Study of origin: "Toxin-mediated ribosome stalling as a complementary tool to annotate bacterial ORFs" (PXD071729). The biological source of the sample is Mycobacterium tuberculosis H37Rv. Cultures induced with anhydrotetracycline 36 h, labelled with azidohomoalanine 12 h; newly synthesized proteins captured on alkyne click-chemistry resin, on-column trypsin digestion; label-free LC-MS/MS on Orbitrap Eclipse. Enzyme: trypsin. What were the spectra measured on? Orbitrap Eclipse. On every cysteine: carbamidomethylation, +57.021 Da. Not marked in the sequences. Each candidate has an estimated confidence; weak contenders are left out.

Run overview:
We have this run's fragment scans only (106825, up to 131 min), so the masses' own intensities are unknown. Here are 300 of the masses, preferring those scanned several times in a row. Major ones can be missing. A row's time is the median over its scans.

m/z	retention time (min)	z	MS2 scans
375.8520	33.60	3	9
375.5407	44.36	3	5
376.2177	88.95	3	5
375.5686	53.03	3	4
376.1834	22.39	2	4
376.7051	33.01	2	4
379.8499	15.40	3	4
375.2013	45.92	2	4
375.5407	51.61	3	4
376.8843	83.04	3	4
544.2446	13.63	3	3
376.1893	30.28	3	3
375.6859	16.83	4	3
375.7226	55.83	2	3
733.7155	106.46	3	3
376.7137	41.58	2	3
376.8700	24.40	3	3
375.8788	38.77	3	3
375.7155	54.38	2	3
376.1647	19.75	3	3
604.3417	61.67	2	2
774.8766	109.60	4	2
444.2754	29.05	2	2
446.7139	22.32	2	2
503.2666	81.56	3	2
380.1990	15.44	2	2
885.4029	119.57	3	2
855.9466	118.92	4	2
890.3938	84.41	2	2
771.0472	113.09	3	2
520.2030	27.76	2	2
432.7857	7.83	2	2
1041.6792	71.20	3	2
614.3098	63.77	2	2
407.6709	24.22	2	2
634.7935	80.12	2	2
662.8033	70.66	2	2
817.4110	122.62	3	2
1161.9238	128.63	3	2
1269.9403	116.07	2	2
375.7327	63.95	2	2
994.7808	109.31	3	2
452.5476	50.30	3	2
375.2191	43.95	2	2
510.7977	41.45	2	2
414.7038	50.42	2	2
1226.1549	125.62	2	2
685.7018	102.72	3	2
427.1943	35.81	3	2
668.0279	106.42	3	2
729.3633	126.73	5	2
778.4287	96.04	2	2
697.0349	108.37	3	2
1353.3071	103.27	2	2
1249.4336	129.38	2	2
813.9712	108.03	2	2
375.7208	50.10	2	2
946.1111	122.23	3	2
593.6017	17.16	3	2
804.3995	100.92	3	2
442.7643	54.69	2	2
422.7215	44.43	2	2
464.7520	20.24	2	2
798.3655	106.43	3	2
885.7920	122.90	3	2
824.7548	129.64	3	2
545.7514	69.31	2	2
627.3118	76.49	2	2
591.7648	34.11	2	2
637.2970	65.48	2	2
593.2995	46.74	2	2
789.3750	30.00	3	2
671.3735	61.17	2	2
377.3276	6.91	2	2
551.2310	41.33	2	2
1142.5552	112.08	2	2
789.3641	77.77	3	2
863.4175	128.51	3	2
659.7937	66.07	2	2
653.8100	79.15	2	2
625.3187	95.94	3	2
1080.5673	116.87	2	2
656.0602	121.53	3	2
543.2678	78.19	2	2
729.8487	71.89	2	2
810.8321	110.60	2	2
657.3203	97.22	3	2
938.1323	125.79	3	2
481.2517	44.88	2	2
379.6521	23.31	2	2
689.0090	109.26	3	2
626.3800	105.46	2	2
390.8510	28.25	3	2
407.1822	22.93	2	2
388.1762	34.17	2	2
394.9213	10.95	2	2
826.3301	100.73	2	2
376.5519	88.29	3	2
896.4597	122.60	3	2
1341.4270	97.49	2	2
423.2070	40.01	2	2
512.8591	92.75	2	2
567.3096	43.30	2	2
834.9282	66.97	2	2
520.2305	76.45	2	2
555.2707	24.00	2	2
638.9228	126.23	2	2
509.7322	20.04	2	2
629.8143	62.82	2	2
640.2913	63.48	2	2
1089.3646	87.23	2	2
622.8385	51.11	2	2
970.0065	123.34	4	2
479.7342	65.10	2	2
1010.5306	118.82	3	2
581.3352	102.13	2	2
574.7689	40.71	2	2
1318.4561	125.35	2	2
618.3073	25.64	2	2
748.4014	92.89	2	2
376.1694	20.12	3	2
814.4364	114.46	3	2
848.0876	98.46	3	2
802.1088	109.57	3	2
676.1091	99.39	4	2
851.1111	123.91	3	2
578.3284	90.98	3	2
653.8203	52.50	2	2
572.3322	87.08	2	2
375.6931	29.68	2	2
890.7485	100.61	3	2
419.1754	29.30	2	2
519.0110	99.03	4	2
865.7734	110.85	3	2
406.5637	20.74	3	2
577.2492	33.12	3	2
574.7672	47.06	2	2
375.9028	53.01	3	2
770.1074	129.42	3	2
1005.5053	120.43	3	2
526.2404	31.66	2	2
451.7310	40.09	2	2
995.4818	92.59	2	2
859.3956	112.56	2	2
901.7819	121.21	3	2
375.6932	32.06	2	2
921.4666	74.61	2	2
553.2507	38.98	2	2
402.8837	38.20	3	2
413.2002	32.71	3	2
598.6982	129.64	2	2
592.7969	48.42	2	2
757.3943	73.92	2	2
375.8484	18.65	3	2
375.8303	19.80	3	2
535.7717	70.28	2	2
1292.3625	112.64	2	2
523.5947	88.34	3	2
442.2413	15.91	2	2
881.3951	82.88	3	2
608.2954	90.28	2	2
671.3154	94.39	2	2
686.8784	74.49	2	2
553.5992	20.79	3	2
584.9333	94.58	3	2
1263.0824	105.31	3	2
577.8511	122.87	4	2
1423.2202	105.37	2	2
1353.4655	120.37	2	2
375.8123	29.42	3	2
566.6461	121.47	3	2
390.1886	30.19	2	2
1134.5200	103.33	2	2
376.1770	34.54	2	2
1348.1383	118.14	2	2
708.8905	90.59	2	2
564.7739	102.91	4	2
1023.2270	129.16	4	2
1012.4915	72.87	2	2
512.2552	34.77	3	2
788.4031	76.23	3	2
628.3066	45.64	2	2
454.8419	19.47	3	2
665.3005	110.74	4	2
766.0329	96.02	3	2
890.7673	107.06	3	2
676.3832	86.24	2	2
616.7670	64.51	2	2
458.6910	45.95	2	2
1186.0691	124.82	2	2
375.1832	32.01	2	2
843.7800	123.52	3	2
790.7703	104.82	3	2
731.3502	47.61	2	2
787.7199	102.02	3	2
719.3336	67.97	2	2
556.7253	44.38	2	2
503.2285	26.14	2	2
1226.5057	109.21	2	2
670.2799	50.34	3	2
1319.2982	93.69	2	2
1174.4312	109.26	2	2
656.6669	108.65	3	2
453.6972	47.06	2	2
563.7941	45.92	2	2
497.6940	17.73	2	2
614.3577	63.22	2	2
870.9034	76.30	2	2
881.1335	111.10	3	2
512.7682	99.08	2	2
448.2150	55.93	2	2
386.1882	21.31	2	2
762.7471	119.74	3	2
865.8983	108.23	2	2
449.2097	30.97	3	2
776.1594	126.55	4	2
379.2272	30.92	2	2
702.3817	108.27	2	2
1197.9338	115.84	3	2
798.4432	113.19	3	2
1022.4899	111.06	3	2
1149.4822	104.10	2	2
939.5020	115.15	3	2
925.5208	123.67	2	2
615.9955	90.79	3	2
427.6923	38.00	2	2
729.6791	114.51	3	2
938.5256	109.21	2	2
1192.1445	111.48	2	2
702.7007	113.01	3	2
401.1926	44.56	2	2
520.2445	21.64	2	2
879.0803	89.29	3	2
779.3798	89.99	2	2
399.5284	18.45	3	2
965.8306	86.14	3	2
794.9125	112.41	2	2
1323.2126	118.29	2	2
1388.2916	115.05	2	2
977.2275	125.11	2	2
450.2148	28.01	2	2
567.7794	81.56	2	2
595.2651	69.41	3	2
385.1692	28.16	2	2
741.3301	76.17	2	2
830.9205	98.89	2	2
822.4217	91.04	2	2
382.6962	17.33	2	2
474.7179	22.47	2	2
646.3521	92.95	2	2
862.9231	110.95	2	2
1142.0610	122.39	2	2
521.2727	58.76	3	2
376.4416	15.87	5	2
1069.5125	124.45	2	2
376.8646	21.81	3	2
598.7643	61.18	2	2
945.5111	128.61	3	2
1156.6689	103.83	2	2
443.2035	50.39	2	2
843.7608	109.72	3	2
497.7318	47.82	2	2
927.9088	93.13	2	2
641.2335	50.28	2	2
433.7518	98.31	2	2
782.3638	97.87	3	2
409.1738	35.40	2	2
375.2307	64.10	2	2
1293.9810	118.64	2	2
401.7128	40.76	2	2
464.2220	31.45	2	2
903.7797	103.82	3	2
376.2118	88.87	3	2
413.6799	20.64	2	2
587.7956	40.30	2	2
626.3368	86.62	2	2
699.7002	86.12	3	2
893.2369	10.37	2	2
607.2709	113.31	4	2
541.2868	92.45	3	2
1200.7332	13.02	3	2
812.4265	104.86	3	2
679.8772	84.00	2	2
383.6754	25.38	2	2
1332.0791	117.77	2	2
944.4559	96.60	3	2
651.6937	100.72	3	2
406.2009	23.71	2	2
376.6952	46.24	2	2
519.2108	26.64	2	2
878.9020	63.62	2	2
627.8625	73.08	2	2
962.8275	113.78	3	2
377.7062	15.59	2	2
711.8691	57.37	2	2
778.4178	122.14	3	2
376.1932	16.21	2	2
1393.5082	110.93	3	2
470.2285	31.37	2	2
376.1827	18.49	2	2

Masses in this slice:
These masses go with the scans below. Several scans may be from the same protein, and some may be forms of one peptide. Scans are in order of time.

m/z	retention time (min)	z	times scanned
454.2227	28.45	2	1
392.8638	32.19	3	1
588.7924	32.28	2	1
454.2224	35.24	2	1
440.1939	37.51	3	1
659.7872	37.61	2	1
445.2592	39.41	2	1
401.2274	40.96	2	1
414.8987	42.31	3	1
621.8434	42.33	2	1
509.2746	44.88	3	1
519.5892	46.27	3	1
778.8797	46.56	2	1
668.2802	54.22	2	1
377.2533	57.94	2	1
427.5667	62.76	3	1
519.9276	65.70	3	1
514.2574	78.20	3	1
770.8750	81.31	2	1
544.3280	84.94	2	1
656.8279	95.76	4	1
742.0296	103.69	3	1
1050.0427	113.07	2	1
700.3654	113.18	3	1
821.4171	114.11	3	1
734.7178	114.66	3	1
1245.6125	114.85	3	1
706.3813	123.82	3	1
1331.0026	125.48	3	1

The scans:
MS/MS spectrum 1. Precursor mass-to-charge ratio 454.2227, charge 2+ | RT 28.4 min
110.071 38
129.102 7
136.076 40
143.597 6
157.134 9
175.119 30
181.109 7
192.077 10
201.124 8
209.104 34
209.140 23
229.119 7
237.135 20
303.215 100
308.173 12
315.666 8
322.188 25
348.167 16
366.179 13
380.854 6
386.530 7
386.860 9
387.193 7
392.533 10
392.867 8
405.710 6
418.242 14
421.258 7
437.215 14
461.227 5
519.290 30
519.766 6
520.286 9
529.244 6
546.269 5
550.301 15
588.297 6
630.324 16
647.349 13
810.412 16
Ion assignments:
y1-H2O	129.102
Match: M(ox)CAVVSPK - 0.60

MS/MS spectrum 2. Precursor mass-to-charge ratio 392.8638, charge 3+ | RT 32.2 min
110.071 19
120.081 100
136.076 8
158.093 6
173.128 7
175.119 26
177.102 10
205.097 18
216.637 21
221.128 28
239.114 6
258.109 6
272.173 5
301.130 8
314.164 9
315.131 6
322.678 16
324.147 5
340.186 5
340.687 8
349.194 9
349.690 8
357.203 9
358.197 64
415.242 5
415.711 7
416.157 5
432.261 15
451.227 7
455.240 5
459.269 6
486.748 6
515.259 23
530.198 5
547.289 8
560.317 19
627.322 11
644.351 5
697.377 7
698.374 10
Ion assignments:
imm(F)	120.081
y1-NH3	158.093
y1	175.119
a2	177.102
b2	205.097
y3^2	216.637
internal-AAD	258.109
y5-NH3^2	314.164
internal-GAAD	315.131
y5^2	322.678
y6-H2O^2	349.194
y6^2	358.197
y3-NH3	415.242
y7^2	415.711
y3	432.261
y8^2	451.227
y9^2	486.748
y10^2	515.259
y4	547.289
y5-NH3	627.322
y5	644.351
y6-H2O	697.377
Match: FGAADAPDTRR - 0.99

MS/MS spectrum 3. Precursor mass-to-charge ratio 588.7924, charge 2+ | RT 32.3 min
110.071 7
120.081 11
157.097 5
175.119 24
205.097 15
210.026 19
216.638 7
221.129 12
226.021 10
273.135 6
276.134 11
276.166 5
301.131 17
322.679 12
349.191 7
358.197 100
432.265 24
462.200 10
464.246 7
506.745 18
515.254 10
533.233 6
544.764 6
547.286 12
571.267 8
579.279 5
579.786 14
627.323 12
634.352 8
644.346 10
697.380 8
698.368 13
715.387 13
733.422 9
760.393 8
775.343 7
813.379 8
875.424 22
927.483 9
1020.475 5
Same neutral mass as scan 2, in a different charge state and at about the same time. The peaks in common include scan 2's b2, y1, y3, y4, y5, y5^2, y6^2 and y10^2.
Ion assignments:
imm(F)	120.081
y1	175.119
b2	205.097
b3	276.134
y5^2	322.679
y6-H2O^2	349.191
y6^2	358.197
y3	432.265
b5	462.200
y10-NH3^2	506.745
y10^2	515.254
b6	533.233
y4	547.286
precursor-H2O^2	579.786
y5-NH3	627.323
y5	644.346
y6-H2O	697.380
y6-NH3	698.368
y6	715.387
y7-NH3	813.379
Match: FGAADAPDTRR - 0.99

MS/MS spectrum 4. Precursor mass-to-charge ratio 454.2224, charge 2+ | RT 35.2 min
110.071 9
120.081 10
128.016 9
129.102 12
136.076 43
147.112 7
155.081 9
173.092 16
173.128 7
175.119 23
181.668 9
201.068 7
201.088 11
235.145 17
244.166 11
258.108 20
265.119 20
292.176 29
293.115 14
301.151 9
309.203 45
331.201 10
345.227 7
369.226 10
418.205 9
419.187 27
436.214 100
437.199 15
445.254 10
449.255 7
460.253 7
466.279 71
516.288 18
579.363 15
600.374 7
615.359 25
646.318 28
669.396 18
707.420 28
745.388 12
Ion assignments:
y1-H2O	129.102
y1	147.112
y2	244.166
y6-NH3^2	292.176
y3	331.201
y6	600.374
Match: M(ox)CAVVSPK - 0.90

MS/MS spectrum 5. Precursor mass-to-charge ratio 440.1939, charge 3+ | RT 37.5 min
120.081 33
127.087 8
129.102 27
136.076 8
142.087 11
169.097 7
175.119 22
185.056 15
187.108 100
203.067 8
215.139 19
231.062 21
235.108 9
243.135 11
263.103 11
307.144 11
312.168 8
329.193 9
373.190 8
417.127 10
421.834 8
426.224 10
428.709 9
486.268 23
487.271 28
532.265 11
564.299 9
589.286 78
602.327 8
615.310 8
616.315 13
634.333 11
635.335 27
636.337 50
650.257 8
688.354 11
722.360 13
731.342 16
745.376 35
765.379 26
Ion assignments:
imm(Y)	136.076
a2	187.108
y7^2	373.190
internal-DDEG	417.127
y8-H2O^2	428.709
y4	532.265
y5	589.286
y6	688.354
y7	745.376
Match: DVDDEGVGGHRY - 0.90

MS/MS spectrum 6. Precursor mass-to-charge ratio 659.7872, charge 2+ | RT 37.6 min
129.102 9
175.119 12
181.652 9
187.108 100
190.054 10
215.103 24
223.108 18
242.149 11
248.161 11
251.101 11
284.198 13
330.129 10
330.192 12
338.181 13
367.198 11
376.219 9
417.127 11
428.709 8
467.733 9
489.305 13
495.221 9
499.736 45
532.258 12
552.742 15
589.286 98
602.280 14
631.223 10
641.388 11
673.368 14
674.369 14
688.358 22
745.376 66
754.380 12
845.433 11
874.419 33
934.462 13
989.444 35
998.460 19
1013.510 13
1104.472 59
Same neutral mass as scan 5, in a different charge state and at about the same time. The peaks in common include that scan's y4, y5, y6 and y7.
Ion assignments:
a2	187.108
b2	215.103
b3	330.129
y2	338.181
internal-DDEG	417.127
y8-H2O^2	428.709
y9^2	495.221
y4	532.258
y10^2	552.742
y5	589.286
y11^2	602.280
b6	631.223
y6	688.358
y7	745.376
y8	874.419
y9	989.444
y10	1104.472
Match: DVDDEGVGGHRY - 0.99

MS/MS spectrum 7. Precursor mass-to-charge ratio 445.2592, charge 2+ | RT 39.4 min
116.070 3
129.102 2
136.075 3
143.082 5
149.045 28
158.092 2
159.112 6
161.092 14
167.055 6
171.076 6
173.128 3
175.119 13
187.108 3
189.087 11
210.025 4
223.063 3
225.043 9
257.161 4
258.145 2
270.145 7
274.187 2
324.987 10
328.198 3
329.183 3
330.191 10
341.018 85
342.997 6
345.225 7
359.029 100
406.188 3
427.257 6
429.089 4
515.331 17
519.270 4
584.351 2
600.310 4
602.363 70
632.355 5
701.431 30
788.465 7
Ion assignments:
y1-NH3	158.092
a2	161.092
b2-H2O	171.076
y1	175.119
b2	189.087
y2-NH3	257.161
internal-VSA	258.145
b3-H2O	270.145
y2	274.187
y3-NH3	328.198
internal-SAVA	329.183
y3	345.225
y5	515.331
y6-H2O	584.351
y6	602.363
y7	701.431
y8	788.465
Match: TSVSAVAVR - 0.99

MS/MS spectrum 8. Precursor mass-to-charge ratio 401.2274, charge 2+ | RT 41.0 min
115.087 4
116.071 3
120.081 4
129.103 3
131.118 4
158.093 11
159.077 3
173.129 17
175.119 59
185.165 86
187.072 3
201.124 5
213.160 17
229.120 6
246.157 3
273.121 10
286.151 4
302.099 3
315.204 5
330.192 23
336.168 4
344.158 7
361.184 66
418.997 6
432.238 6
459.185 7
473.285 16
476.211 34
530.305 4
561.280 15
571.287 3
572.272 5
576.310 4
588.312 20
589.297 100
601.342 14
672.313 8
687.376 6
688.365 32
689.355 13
Ion assignments:
y1-NH3	158.093
internal-DA-CO	159.077
y1	175.119
a2	185.165
internal-DA	187.072
internal-ID-CO	201.124
b2	213.160
internal-ID	229.120
y2-NH3	273.121
internal-DAD	302.099
y3-NH3	344.158
y3	361.184
y4-NH3	459.185
y4	476.211
y5-H2O	571.287
y5-NH3	572.272
y5	589.297
y6	688.365
Match: IVIDADR - 0.99

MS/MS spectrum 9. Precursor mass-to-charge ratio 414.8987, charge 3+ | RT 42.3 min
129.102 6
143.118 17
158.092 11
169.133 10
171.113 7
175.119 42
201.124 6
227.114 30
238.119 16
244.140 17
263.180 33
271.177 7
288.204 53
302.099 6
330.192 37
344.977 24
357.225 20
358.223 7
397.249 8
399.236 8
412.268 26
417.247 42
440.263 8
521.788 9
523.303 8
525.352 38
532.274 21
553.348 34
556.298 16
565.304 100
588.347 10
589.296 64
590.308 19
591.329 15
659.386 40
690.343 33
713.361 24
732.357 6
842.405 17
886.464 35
Ion assignments:
y1-NH3	158.092
y1	175.119
b2	201.124
internal-SR	244.140
y2-NH3	271.177
y2	288.204
internal-GDE	302.099
b3	357.225
y3-H2O	399.236
y3	417.247
internal-SRPV	440.263
y9^2	521.788
a5	525.352
y4	532.274
b5	553.348
y10-H2O^2	556.298
y10^2	565.304
y5	589.296
y6	690.343
y8	886.464
Match: LSRPVTGDELR - 0.99

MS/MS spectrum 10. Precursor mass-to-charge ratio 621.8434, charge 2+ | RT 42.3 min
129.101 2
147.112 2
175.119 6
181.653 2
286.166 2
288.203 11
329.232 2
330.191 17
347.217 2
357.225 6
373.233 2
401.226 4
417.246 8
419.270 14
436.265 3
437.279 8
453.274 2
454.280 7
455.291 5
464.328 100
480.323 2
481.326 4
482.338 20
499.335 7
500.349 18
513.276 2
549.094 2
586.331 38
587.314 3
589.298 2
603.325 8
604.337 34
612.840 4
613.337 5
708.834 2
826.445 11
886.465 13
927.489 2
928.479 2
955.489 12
Same neutral mass as scan 9, in a different charge state and at about the same time. The peaks in common include that scan's b3, y1, y2, y3, y5 and y8.
Ion assignments:
y1	175.119
y2	288.203
a3	329.232
b3	357.225
y3	417.246
b4-H2O	436.265
b4	454.280
y9-NH3^2	513.276
y5	589.298
precursor-H2O^2	612.840
precursor-NH3^2	613.337
b8	826.445
y8	886.465
a9	927.489
b9	955.489
Match: LSRPVTGDELR - 0.99

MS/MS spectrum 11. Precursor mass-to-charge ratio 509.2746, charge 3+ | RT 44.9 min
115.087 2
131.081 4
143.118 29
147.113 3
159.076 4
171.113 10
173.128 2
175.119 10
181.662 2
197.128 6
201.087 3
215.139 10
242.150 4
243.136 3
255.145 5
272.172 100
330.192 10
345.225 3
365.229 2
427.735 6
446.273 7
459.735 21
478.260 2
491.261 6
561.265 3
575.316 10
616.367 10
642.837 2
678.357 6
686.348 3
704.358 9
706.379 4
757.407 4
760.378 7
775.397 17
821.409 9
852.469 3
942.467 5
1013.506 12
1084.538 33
Ion assignments:
a2	143.118
b2	171.113
y1	175.119
b3	242.150
y2-NH3	255.145
y2	272.172
y5	561.265
y12^2	642.837
y13^2	678.357
b9	852.469
Match: GLAANRPTALSSDPR - 0.90
Further peaks fit a co-eluting peptide: ELAEETGLR (2+), giving b2 243.136, y3 345.225, y4 446.273, y5 575.316, y6 704.358, y7 775.397

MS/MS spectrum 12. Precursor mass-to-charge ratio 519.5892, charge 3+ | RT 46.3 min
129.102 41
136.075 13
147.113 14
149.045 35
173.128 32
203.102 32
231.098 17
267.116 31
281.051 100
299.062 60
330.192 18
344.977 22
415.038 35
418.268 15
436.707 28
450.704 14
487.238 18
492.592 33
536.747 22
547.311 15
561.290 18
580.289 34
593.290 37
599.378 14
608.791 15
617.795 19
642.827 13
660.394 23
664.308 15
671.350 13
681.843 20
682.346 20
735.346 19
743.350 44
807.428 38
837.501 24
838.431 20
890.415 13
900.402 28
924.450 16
Ion assignments:
y8^2	436.707
y10^2	536.747
y11-CH4SO^2	561.290
y11^2	593.290
y12^2	642.827
y6	664.308
y7-CH4SO	671.350
y7	735.346
Match: GNTVLAEHADGGM(ox)LR - 0.90
Further peaks fit a co-eluting peptide: TEM(ox)LETGLK (2+), giving y1 147.113, b2 231.098, y4 418.268, y5 547.311, y6 660.394, y7 807.428

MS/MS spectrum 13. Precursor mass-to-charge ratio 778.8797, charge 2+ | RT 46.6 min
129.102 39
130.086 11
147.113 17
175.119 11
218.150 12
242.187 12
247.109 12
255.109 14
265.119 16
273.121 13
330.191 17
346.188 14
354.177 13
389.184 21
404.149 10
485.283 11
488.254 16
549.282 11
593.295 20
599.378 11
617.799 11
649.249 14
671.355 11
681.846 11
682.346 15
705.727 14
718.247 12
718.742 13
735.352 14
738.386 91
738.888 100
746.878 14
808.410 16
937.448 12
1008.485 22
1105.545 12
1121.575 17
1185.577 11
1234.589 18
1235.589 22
Ion assignments:
y1	175.119
b3-H2O	255.109
b3	273.121
b4-H2O	354.177
b5	485.283
y5	549.282
y11^2	593.295
y7-CH4SO	671.355
y7	735.352
y8-CH4SO	808.410
b10	1008.485
y11-CH4SO	1121.575
y11	1185.577
Match: GNTVLAEHADGGM(ox)LR - 0.90

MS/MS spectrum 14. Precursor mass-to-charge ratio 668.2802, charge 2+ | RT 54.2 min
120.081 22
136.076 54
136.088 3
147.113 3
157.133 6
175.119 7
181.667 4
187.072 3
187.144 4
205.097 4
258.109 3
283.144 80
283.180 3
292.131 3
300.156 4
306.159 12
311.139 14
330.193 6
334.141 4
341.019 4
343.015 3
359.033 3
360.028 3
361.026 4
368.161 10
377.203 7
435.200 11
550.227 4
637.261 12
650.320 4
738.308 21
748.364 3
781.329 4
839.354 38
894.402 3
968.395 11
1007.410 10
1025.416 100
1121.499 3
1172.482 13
Ion assignments:
imm(F)	120.081
imm(Y)	136.076
y1	175.119
internal-GE	187.072
internal-FG	205.097
a2	283.144
y2	306.159
b2	311.139
internal-FGE	334.141
b3	368.161
y3	435.200
y4	550.227
y5	637.261
y6	738.308
y7	839.354
y8	968.395
y9-H2O	1007.410
y9	1025.416
y10	1172.482
Match: YFGETTSDEMR - 0.99

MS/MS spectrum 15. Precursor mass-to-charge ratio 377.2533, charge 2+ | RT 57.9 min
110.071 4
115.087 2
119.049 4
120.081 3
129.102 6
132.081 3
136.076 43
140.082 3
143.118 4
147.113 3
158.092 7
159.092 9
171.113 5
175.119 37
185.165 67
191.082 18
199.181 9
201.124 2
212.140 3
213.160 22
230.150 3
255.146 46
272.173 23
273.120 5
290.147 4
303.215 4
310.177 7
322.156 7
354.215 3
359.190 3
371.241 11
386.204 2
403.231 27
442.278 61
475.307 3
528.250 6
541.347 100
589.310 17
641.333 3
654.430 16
Ion assignments:
internal-VA-CO	143.118
y1-NH3	158.092
internal-VA	171.113
y1	175.119
a2	185.165
b2	213.160
y2-NH3	255.146
y2	272.173
y3-NH3	354.215
y3	371.241
y4	442.278
y5	541.347
y6	654.430
Match: VLVAVPR - 0.99

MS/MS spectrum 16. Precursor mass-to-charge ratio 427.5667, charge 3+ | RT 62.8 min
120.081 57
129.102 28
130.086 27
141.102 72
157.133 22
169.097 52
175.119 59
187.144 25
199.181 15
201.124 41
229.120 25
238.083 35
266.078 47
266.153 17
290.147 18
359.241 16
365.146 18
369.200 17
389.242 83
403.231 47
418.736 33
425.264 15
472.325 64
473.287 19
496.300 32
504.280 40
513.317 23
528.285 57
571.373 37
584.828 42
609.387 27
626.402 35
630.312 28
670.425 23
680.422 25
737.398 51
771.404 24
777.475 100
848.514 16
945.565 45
Ion assignments:
y1-H2O	129.102
y1-NH3	130.086
y6^2	369.200
y6	737.398
Match: TTIDLPQDLHK - 0.60

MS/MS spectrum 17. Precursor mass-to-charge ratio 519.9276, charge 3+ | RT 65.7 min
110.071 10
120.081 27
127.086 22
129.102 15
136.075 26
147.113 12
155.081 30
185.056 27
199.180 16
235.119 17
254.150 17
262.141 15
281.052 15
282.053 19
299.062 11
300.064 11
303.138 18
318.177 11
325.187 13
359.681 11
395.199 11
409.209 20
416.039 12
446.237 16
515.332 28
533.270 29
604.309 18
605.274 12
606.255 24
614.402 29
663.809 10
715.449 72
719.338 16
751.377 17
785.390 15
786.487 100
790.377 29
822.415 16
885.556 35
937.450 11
Ion assignments:
imm(H)	110.071
imm(F)	120.081
y1-H2O	129.102
y1	147.113
b5-H2O^2	303.138
y3	318.177
b6-H2O^2	359.681
b7-H2O^2	395.199
y5	446.237
y6	533.270
y7	604.309
b5-H2O	605.274
b5-NH3	606.255
b6-NH3	719.338
y8	751.377
b7-NH3	790.377
y9	822.415
b8-NH3	937.450
Match: QEDLHLAFASGAGNK - 0.99
Further peaks fit a co-eluting peptide: GPVATVLVQR (2+), giving b2 155.081, b3 254.150, b4 325.187, y4 515.332, y5 614.402, y6 715.449, y7 786.487, y8 885.556

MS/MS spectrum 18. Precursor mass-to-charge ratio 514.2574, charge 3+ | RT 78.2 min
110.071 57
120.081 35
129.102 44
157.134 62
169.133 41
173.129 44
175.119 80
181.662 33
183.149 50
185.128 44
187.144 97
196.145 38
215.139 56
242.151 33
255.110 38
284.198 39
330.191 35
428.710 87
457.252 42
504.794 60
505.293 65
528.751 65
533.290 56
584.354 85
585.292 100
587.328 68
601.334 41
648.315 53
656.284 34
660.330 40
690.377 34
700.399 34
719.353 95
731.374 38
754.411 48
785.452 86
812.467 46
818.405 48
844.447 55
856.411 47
Against scan 13, this peptide measures about 15.99 Da lighter. The peaks in common include that scan's y1. Shifted by that mass, divided by the ion's charge: that scan's y5 to 533.290, y7 to 719.353, y11^2 to 585.292.
Ion assignments:
imm(H)	110.071
y1	175.119
b3-H2O	255.110
internal-VLA	284.198
y8^2	428.710
y10^2	528.751
y5	533.290
y11^2	585.292
y6	648.315
y7	719.353
y8	856.411
Match: GNTVLAEHADGGMLR - 0.99

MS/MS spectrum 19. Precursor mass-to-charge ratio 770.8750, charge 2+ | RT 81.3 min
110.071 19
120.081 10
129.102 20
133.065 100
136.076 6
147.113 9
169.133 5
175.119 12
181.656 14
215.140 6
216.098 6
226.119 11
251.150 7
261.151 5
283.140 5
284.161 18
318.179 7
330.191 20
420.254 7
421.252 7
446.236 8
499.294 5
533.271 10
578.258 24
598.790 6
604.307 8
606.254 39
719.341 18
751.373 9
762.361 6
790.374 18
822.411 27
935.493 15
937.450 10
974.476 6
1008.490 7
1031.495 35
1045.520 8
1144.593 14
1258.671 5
Against scan 17, the neutral mass is about 17.03 Da lighter. Recurring here: scan 17's y1, y3, y5, y6, y7, y8 and y9.
Ion assignments:
imm(H)	110.071
imm(F)	120.081
y1-H2O	129.102
y1	147.113
internal-ASG	216.098
y2	261.151
y3	318.179
y5	446.236
y6	533.271
a5	578.258
y7	604.307
b5	606.254
b6	719.341
y8	751.373
precursor-NH3^2	762.361
b7	790.374
y9	822.411
y10	935.493
b8	937.450
b9	1008.490
Match: (pyro)-QEDLHLAFASGAGNK - 0.99

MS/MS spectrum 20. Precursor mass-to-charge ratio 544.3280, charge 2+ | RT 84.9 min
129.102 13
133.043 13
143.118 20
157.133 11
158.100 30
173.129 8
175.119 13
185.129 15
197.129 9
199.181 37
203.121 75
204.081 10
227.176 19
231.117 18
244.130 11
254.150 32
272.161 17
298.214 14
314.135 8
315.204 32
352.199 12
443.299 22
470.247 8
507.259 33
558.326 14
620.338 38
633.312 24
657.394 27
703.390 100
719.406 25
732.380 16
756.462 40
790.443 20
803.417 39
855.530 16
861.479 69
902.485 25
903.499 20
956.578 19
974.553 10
Ion assignments:
y1	175.119
a2	199.181
b2	227.176
b3	298.214
y6	620.338
y7	719.406
y8	790.443
y9	861.479
Match: LLAAVLSSASR - 0.99
Further peaks fit a co-eluting peptide: MVLTTETVVVDKPAK (3+), giving b2 231.117, y3 315.204, y4 443.299, y5 558.326, y6 657.394, y7 756.462, y8 855.530, y9 956.578

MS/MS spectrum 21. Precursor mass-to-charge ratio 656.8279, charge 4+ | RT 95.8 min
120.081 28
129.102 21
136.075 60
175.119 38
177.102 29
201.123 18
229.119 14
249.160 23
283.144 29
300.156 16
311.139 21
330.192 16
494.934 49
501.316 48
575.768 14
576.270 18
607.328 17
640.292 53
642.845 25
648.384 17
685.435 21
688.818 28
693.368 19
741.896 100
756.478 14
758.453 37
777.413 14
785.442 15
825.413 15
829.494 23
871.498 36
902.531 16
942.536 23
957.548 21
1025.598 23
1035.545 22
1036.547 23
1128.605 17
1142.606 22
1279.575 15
Ion assignments:
imm(Y)	136.075
y1	175.119
a2	201.123
b2	229.119
y5	501.316
b10^2	575.768
internal-PSYVE	576.270
b11^2	640.292
b12^2	688.818
y8	758.453
y9	829.494
y11	957.548
b11	1279.575
Match: VESHNHPSYVEPYQGAATGVGGIVR - 0.90

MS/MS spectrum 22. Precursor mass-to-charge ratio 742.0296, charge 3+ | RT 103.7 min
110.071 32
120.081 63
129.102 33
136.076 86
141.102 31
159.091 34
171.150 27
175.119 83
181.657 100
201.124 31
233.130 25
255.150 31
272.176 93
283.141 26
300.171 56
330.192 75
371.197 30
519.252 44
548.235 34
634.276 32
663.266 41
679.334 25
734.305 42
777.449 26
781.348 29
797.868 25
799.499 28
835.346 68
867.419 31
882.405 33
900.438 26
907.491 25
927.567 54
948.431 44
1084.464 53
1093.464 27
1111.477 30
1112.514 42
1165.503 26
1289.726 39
Ion assignments:
imm(F)	120.081
y1	175.119
y5	519.252
y6	634.276
y7	781.348
y8	882.405
y10	1084.464
Match: TGLDGIGGVSVLASDTFDAEGSR - 0.90; else VVDGVVSDEIVYLTADEEDR via the M+1 peak - 0.05
The evidence is split between these peptides.

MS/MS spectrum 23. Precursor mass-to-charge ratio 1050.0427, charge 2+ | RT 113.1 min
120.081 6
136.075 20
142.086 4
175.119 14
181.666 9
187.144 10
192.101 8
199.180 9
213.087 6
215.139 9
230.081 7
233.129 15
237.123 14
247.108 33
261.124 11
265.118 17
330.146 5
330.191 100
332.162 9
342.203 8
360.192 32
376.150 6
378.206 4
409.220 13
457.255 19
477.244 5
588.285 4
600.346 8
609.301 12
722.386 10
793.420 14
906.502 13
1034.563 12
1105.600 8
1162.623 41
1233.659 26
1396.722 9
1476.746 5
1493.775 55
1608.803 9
Ion assignments:
imm(Y)	136.075
y1	175.119
internal-TL-CO	187.144
internal-DP	213.087
internal-TL	215.139
internal-PY-CO	233.129
a2	237.123
b2-H2O	247.108
internal-PY	261.124
b2	265.118
internal-PYA	332.162
internal-LLD	342.203
b3-H2O	360.192
internal-DPY	376.150
b3	378.206
y3	409.220
y5	609.301
y6	722.386
y7	793.420
y8	906.502
y9	1034.563
y10	1105.600
y11	1162.623
y12	1233.659
y13	1396.722
y14-NH3	1476.746
y14	1493.775
y15	1608.803
Match: YTLLDPYAGAQLALAEAYR - 0.99

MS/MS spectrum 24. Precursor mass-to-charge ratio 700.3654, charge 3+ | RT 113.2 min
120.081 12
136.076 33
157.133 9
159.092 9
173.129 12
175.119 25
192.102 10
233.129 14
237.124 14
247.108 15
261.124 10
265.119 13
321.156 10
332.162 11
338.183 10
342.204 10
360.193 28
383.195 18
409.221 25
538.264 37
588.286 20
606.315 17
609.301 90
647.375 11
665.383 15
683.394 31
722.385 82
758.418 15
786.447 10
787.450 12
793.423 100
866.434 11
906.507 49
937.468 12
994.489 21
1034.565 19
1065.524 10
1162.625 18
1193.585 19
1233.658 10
The same neutral mass as scan 23, at another charge and at about the same time. Shared peaks include scan 23's y3, y5, y6, y7, y8, y9, y11 and y12.
Ion assignments:
imm(Y)	136.076
y1	175.119
a2	237.124
b2-H2O	247.108
y4-NH3^2	261.124
b2	265.119
y2-NH3	321.156
internal-PYA	332.162
y2	338.183
internal-LLD	342.204
b3-H2O	360.193
y3	409.221
y4	538.264
b5	606.315
y5	609.301
y6	722.385
y7	793.423
b7	866.434
y8	906.507
b8	937.468
b9	994.489
y9	1034.565
b10	1065.524
y11	1162.625
b11	1193.585
y12	1233.658
Match: YTLLDPYAGAQLALAEAYR - 0.99

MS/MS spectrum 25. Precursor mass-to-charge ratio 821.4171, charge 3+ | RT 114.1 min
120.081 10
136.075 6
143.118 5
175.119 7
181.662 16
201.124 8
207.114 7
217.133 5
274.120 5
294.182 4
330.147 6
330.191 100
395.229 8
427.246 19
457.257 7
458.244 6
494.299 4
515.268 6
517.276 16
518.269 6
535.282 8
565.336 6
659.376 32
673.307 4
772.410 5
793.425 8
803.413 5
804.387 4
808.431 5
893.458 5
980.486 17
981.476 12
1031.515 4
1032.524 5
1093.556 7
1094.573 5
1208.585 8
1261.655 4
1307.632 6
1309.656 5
Ion assignments:
imm(F)	120.081
b3	274.120
y2	294.182
y3	395.229
b5	458.244
y4	494.299
b6	515.268
y5	565.336
y7	808.431
y9	980.486
b11-H2O	981.476
y10	1093.556
y11	1208.585
Match: AAMLAGIGENAGVVDIGDGWAVTFK - 0.90

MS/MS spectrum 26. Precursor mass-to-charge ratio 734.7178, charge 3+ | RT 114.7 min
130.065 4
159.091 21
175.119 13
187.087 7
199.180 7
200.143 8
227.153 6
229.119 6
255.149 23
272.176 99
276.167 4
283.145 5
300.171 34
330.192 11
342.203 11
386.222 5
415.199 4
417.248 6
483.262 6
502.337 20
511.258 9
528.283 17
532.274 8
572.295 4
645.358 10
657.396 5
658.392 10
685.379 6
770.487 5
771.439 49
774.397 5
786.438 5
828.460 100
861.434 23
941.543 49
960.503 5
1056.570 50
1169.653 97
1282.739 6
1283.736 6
Ion assignments:
y1	175.119
a2	199.180
y3	417.248
y4	532.274
y5	645.358
b6	685.379
y6	774.397
y7	861.434
y8	960.503
Match: ILTDIELLDTDVSELDLER - 0.90
Further peaks fit a co-eluting peptide: WILDLGPGDILTR (2+), giving y2 276.167, b2 300.171, y4 502.337, b4 528.283, y7 771.439, y8 828.460, y9 941.543, y10 1056.570, y11 1169.653, y12 1282.739

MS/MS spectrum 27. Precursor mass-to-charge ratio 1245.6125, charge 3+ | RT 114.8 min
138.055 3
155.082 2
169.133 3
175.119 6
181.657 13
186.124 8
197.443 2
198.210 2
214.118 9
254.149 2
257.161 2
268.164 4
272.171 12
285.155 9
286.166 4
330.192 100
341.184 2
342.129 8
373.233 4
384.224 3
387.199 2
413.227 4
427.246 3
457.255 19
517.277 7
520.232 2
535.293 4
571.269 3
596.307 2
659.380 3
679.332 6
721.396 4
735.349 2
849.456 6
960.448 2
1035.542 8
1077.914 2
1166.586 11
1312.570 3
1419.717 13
Ion assignments:
y1	175.119
a2	186.124
b2	214.118
internal-PGV	254.149
a3	257.161
internal-PVA	268.164
b3	285.155
internal-PED	342.129
b4	384.224
internal-PGVMW	571.269
b7-NH3	596.307
y6	721.396
y7	849.456
y8	1035.542
y9	1166.586
y12	1419.717
Match: NVAVTGATPVAVTNCLNFGSPEDPGVMWQFTQAVR via the M+1 peak - 0.90

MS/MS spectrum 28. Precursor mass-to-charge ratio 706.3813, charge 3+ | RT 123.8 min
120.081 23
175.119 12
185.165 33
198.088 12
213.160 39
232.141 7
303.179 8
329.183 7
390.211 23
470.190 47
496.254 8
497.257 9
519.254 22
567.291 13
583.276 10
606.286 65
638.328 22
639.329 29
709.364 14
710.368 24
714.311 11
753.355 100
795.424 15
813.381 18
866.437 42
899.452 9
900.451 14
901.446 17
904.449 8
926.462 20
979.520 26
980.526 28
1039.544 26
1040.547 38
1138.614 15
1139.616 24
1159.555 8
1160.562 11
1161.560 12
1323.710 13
Ion assignments:
imm(F)	120.081
y1	175.119
a2	185.165
b2	213.160
y2	232.141
y3	303.179
y4	390.211
internal-PEGAD	470.190
y5	519.254
y6	606.286
y13-H2O^2	710.368
y7	753.355
b8	795.424
y8	866.437
y9	979.520
y9 isotope	980.526
b10	1039.544
b11	1138.614
Match: IVLPEGADPFVLLFSESAGR - 0.99

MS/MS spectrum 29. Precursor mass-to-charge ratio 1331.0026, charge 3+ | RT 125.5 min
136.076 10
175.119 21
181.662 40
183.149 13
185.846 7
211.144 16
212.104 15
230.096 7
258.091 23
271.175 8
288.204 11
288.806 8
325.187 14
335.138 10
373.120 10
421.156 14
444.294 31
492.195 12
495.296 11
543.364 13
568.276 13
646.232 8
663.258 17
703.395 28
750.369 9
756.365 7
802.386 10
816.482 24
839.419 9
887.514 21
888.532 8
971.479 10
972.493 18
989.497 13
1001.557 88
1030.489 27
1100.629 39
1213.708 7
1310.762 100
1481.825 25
Ion assignments:
imm(Y)	136.076
y1	175.119
internal-LP-CO	183.149
internal-LP	211.144
internal-PN	212.104
internal-PC-CO	230.096
internal-PC	258.091
y2-NH3	271.175
y2	288.204
internal-LPN	325.187
internal-YGN	335.138
internal-DPC	373.120
internal-PCY	421.156
y4	444.294
internal-PCYA	492.195
internal-PLVNA	495.296
y5	543.364
internal-PNIGGE	568.276
internal-PCYAGN	663.258
y6	703.395
y7	816.482
y8	887.514
b11	989.497
y9	1001.557
y10	1100.629
y11	1213.708
y12	1310.762
y14	1481.825
Match: GIGGYGNSLGLPNIGGETVFDPCYAGNPLVNALCVGVLR - 0.90

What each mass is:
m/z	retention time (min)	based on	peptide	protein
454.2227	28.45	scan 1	M(ox)CAVVSPK (uncertain)	purL, if the peptide is right
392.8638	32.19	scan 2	FGAADAPDTRR	purL
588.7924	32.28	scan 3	FGAADAPDTRR	purL
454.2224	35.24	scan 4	M(ox)CAVVSPK	purL
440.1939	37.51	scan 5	DVDDEGVGGHRY	Rv0250c
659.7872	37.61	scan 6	DVDDEGVGGHRY	Rv0250c
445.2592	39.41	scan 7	TSVSAVAVR	vapB9
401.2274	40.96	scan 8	IVIDADR	Rv0250c
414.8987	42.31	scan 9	LSRPVTGDELR	purL
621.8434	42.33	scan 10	LSRPVTGDELR	purL
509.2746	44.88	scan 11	GLAANRPTALSSDPR	vapB29
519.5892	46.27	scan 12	GNTVLAEHADGGM(ox)LR	purL
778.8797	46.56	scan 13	GNTVLAEHADGGM(ox)LR	purL
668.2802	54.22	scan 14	YFGETTSDEMR	purL
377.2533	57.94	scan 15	VLVAVPR	purL
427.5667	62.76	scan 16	TTIDLPQDLHK (uncertain)	vapB29, if the peptide is right
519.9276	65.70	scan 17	QEDLHLAFASGAGNK	purL
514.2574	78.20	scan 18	GNTVLAEHADGGMLR	purL
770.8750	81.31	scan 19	(pyro)-QEDLHLAFASGAGNK	purL
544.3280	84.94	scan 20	LLAAVLSSASR	purL
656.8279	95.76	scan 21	VESHNHPSYVEPYQGAATGVGGIVR	purL
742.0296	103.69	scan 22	TGLDGIGGVSVLASDTFDAEGSR	purL
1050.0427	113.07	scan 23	YTLLDPYAGAQLALAEAYR	purL
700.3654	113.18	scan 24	YTLLDPYAGAQLALAEAYR	purL
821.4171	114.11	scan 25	AAMLAGIGENAGVVDIGDGWAVTFK	purL
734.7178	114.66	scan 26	ILTDIELLDTDVSELDLER	Rv0250c
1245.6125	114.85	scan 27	NVAVTGATPVAVTNCLNFGSPEDPGVMWQFTQAVR via the M+1 peak	purL
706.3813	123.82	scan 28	IVLPEGADPFVLLFSESAGR	purL
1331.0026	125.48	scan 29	GIGGYGNSLGLPNIGGETVFDPCYAGNPLVNALCVGVLR	purL

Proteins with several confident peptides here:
- Scans 2, 3, 4, 9, 10, 12, 13, 14, 15, 17, 18, 19, 20, 21, 22, 23, 24, 25, 27, 28 and 29: 15 peptides of Phosphoribosylformylglycinamidine synthase subunit PurL (purL, P9WHL7). These scans cover residues 78-138, 156-166, 174-227, 235-257, 341-348, 421-431, 459-473, 492-545, 642-652 and 684-710 of its 766 residues. Scan 1 may belong here too.
- Scans 5, 6, 8 and 26: 3 peptides of Uncharacterized protein Rv0250c (Rv0250c, O53672). These scans cover residues 37-62 and 86-97 of its 97 residues.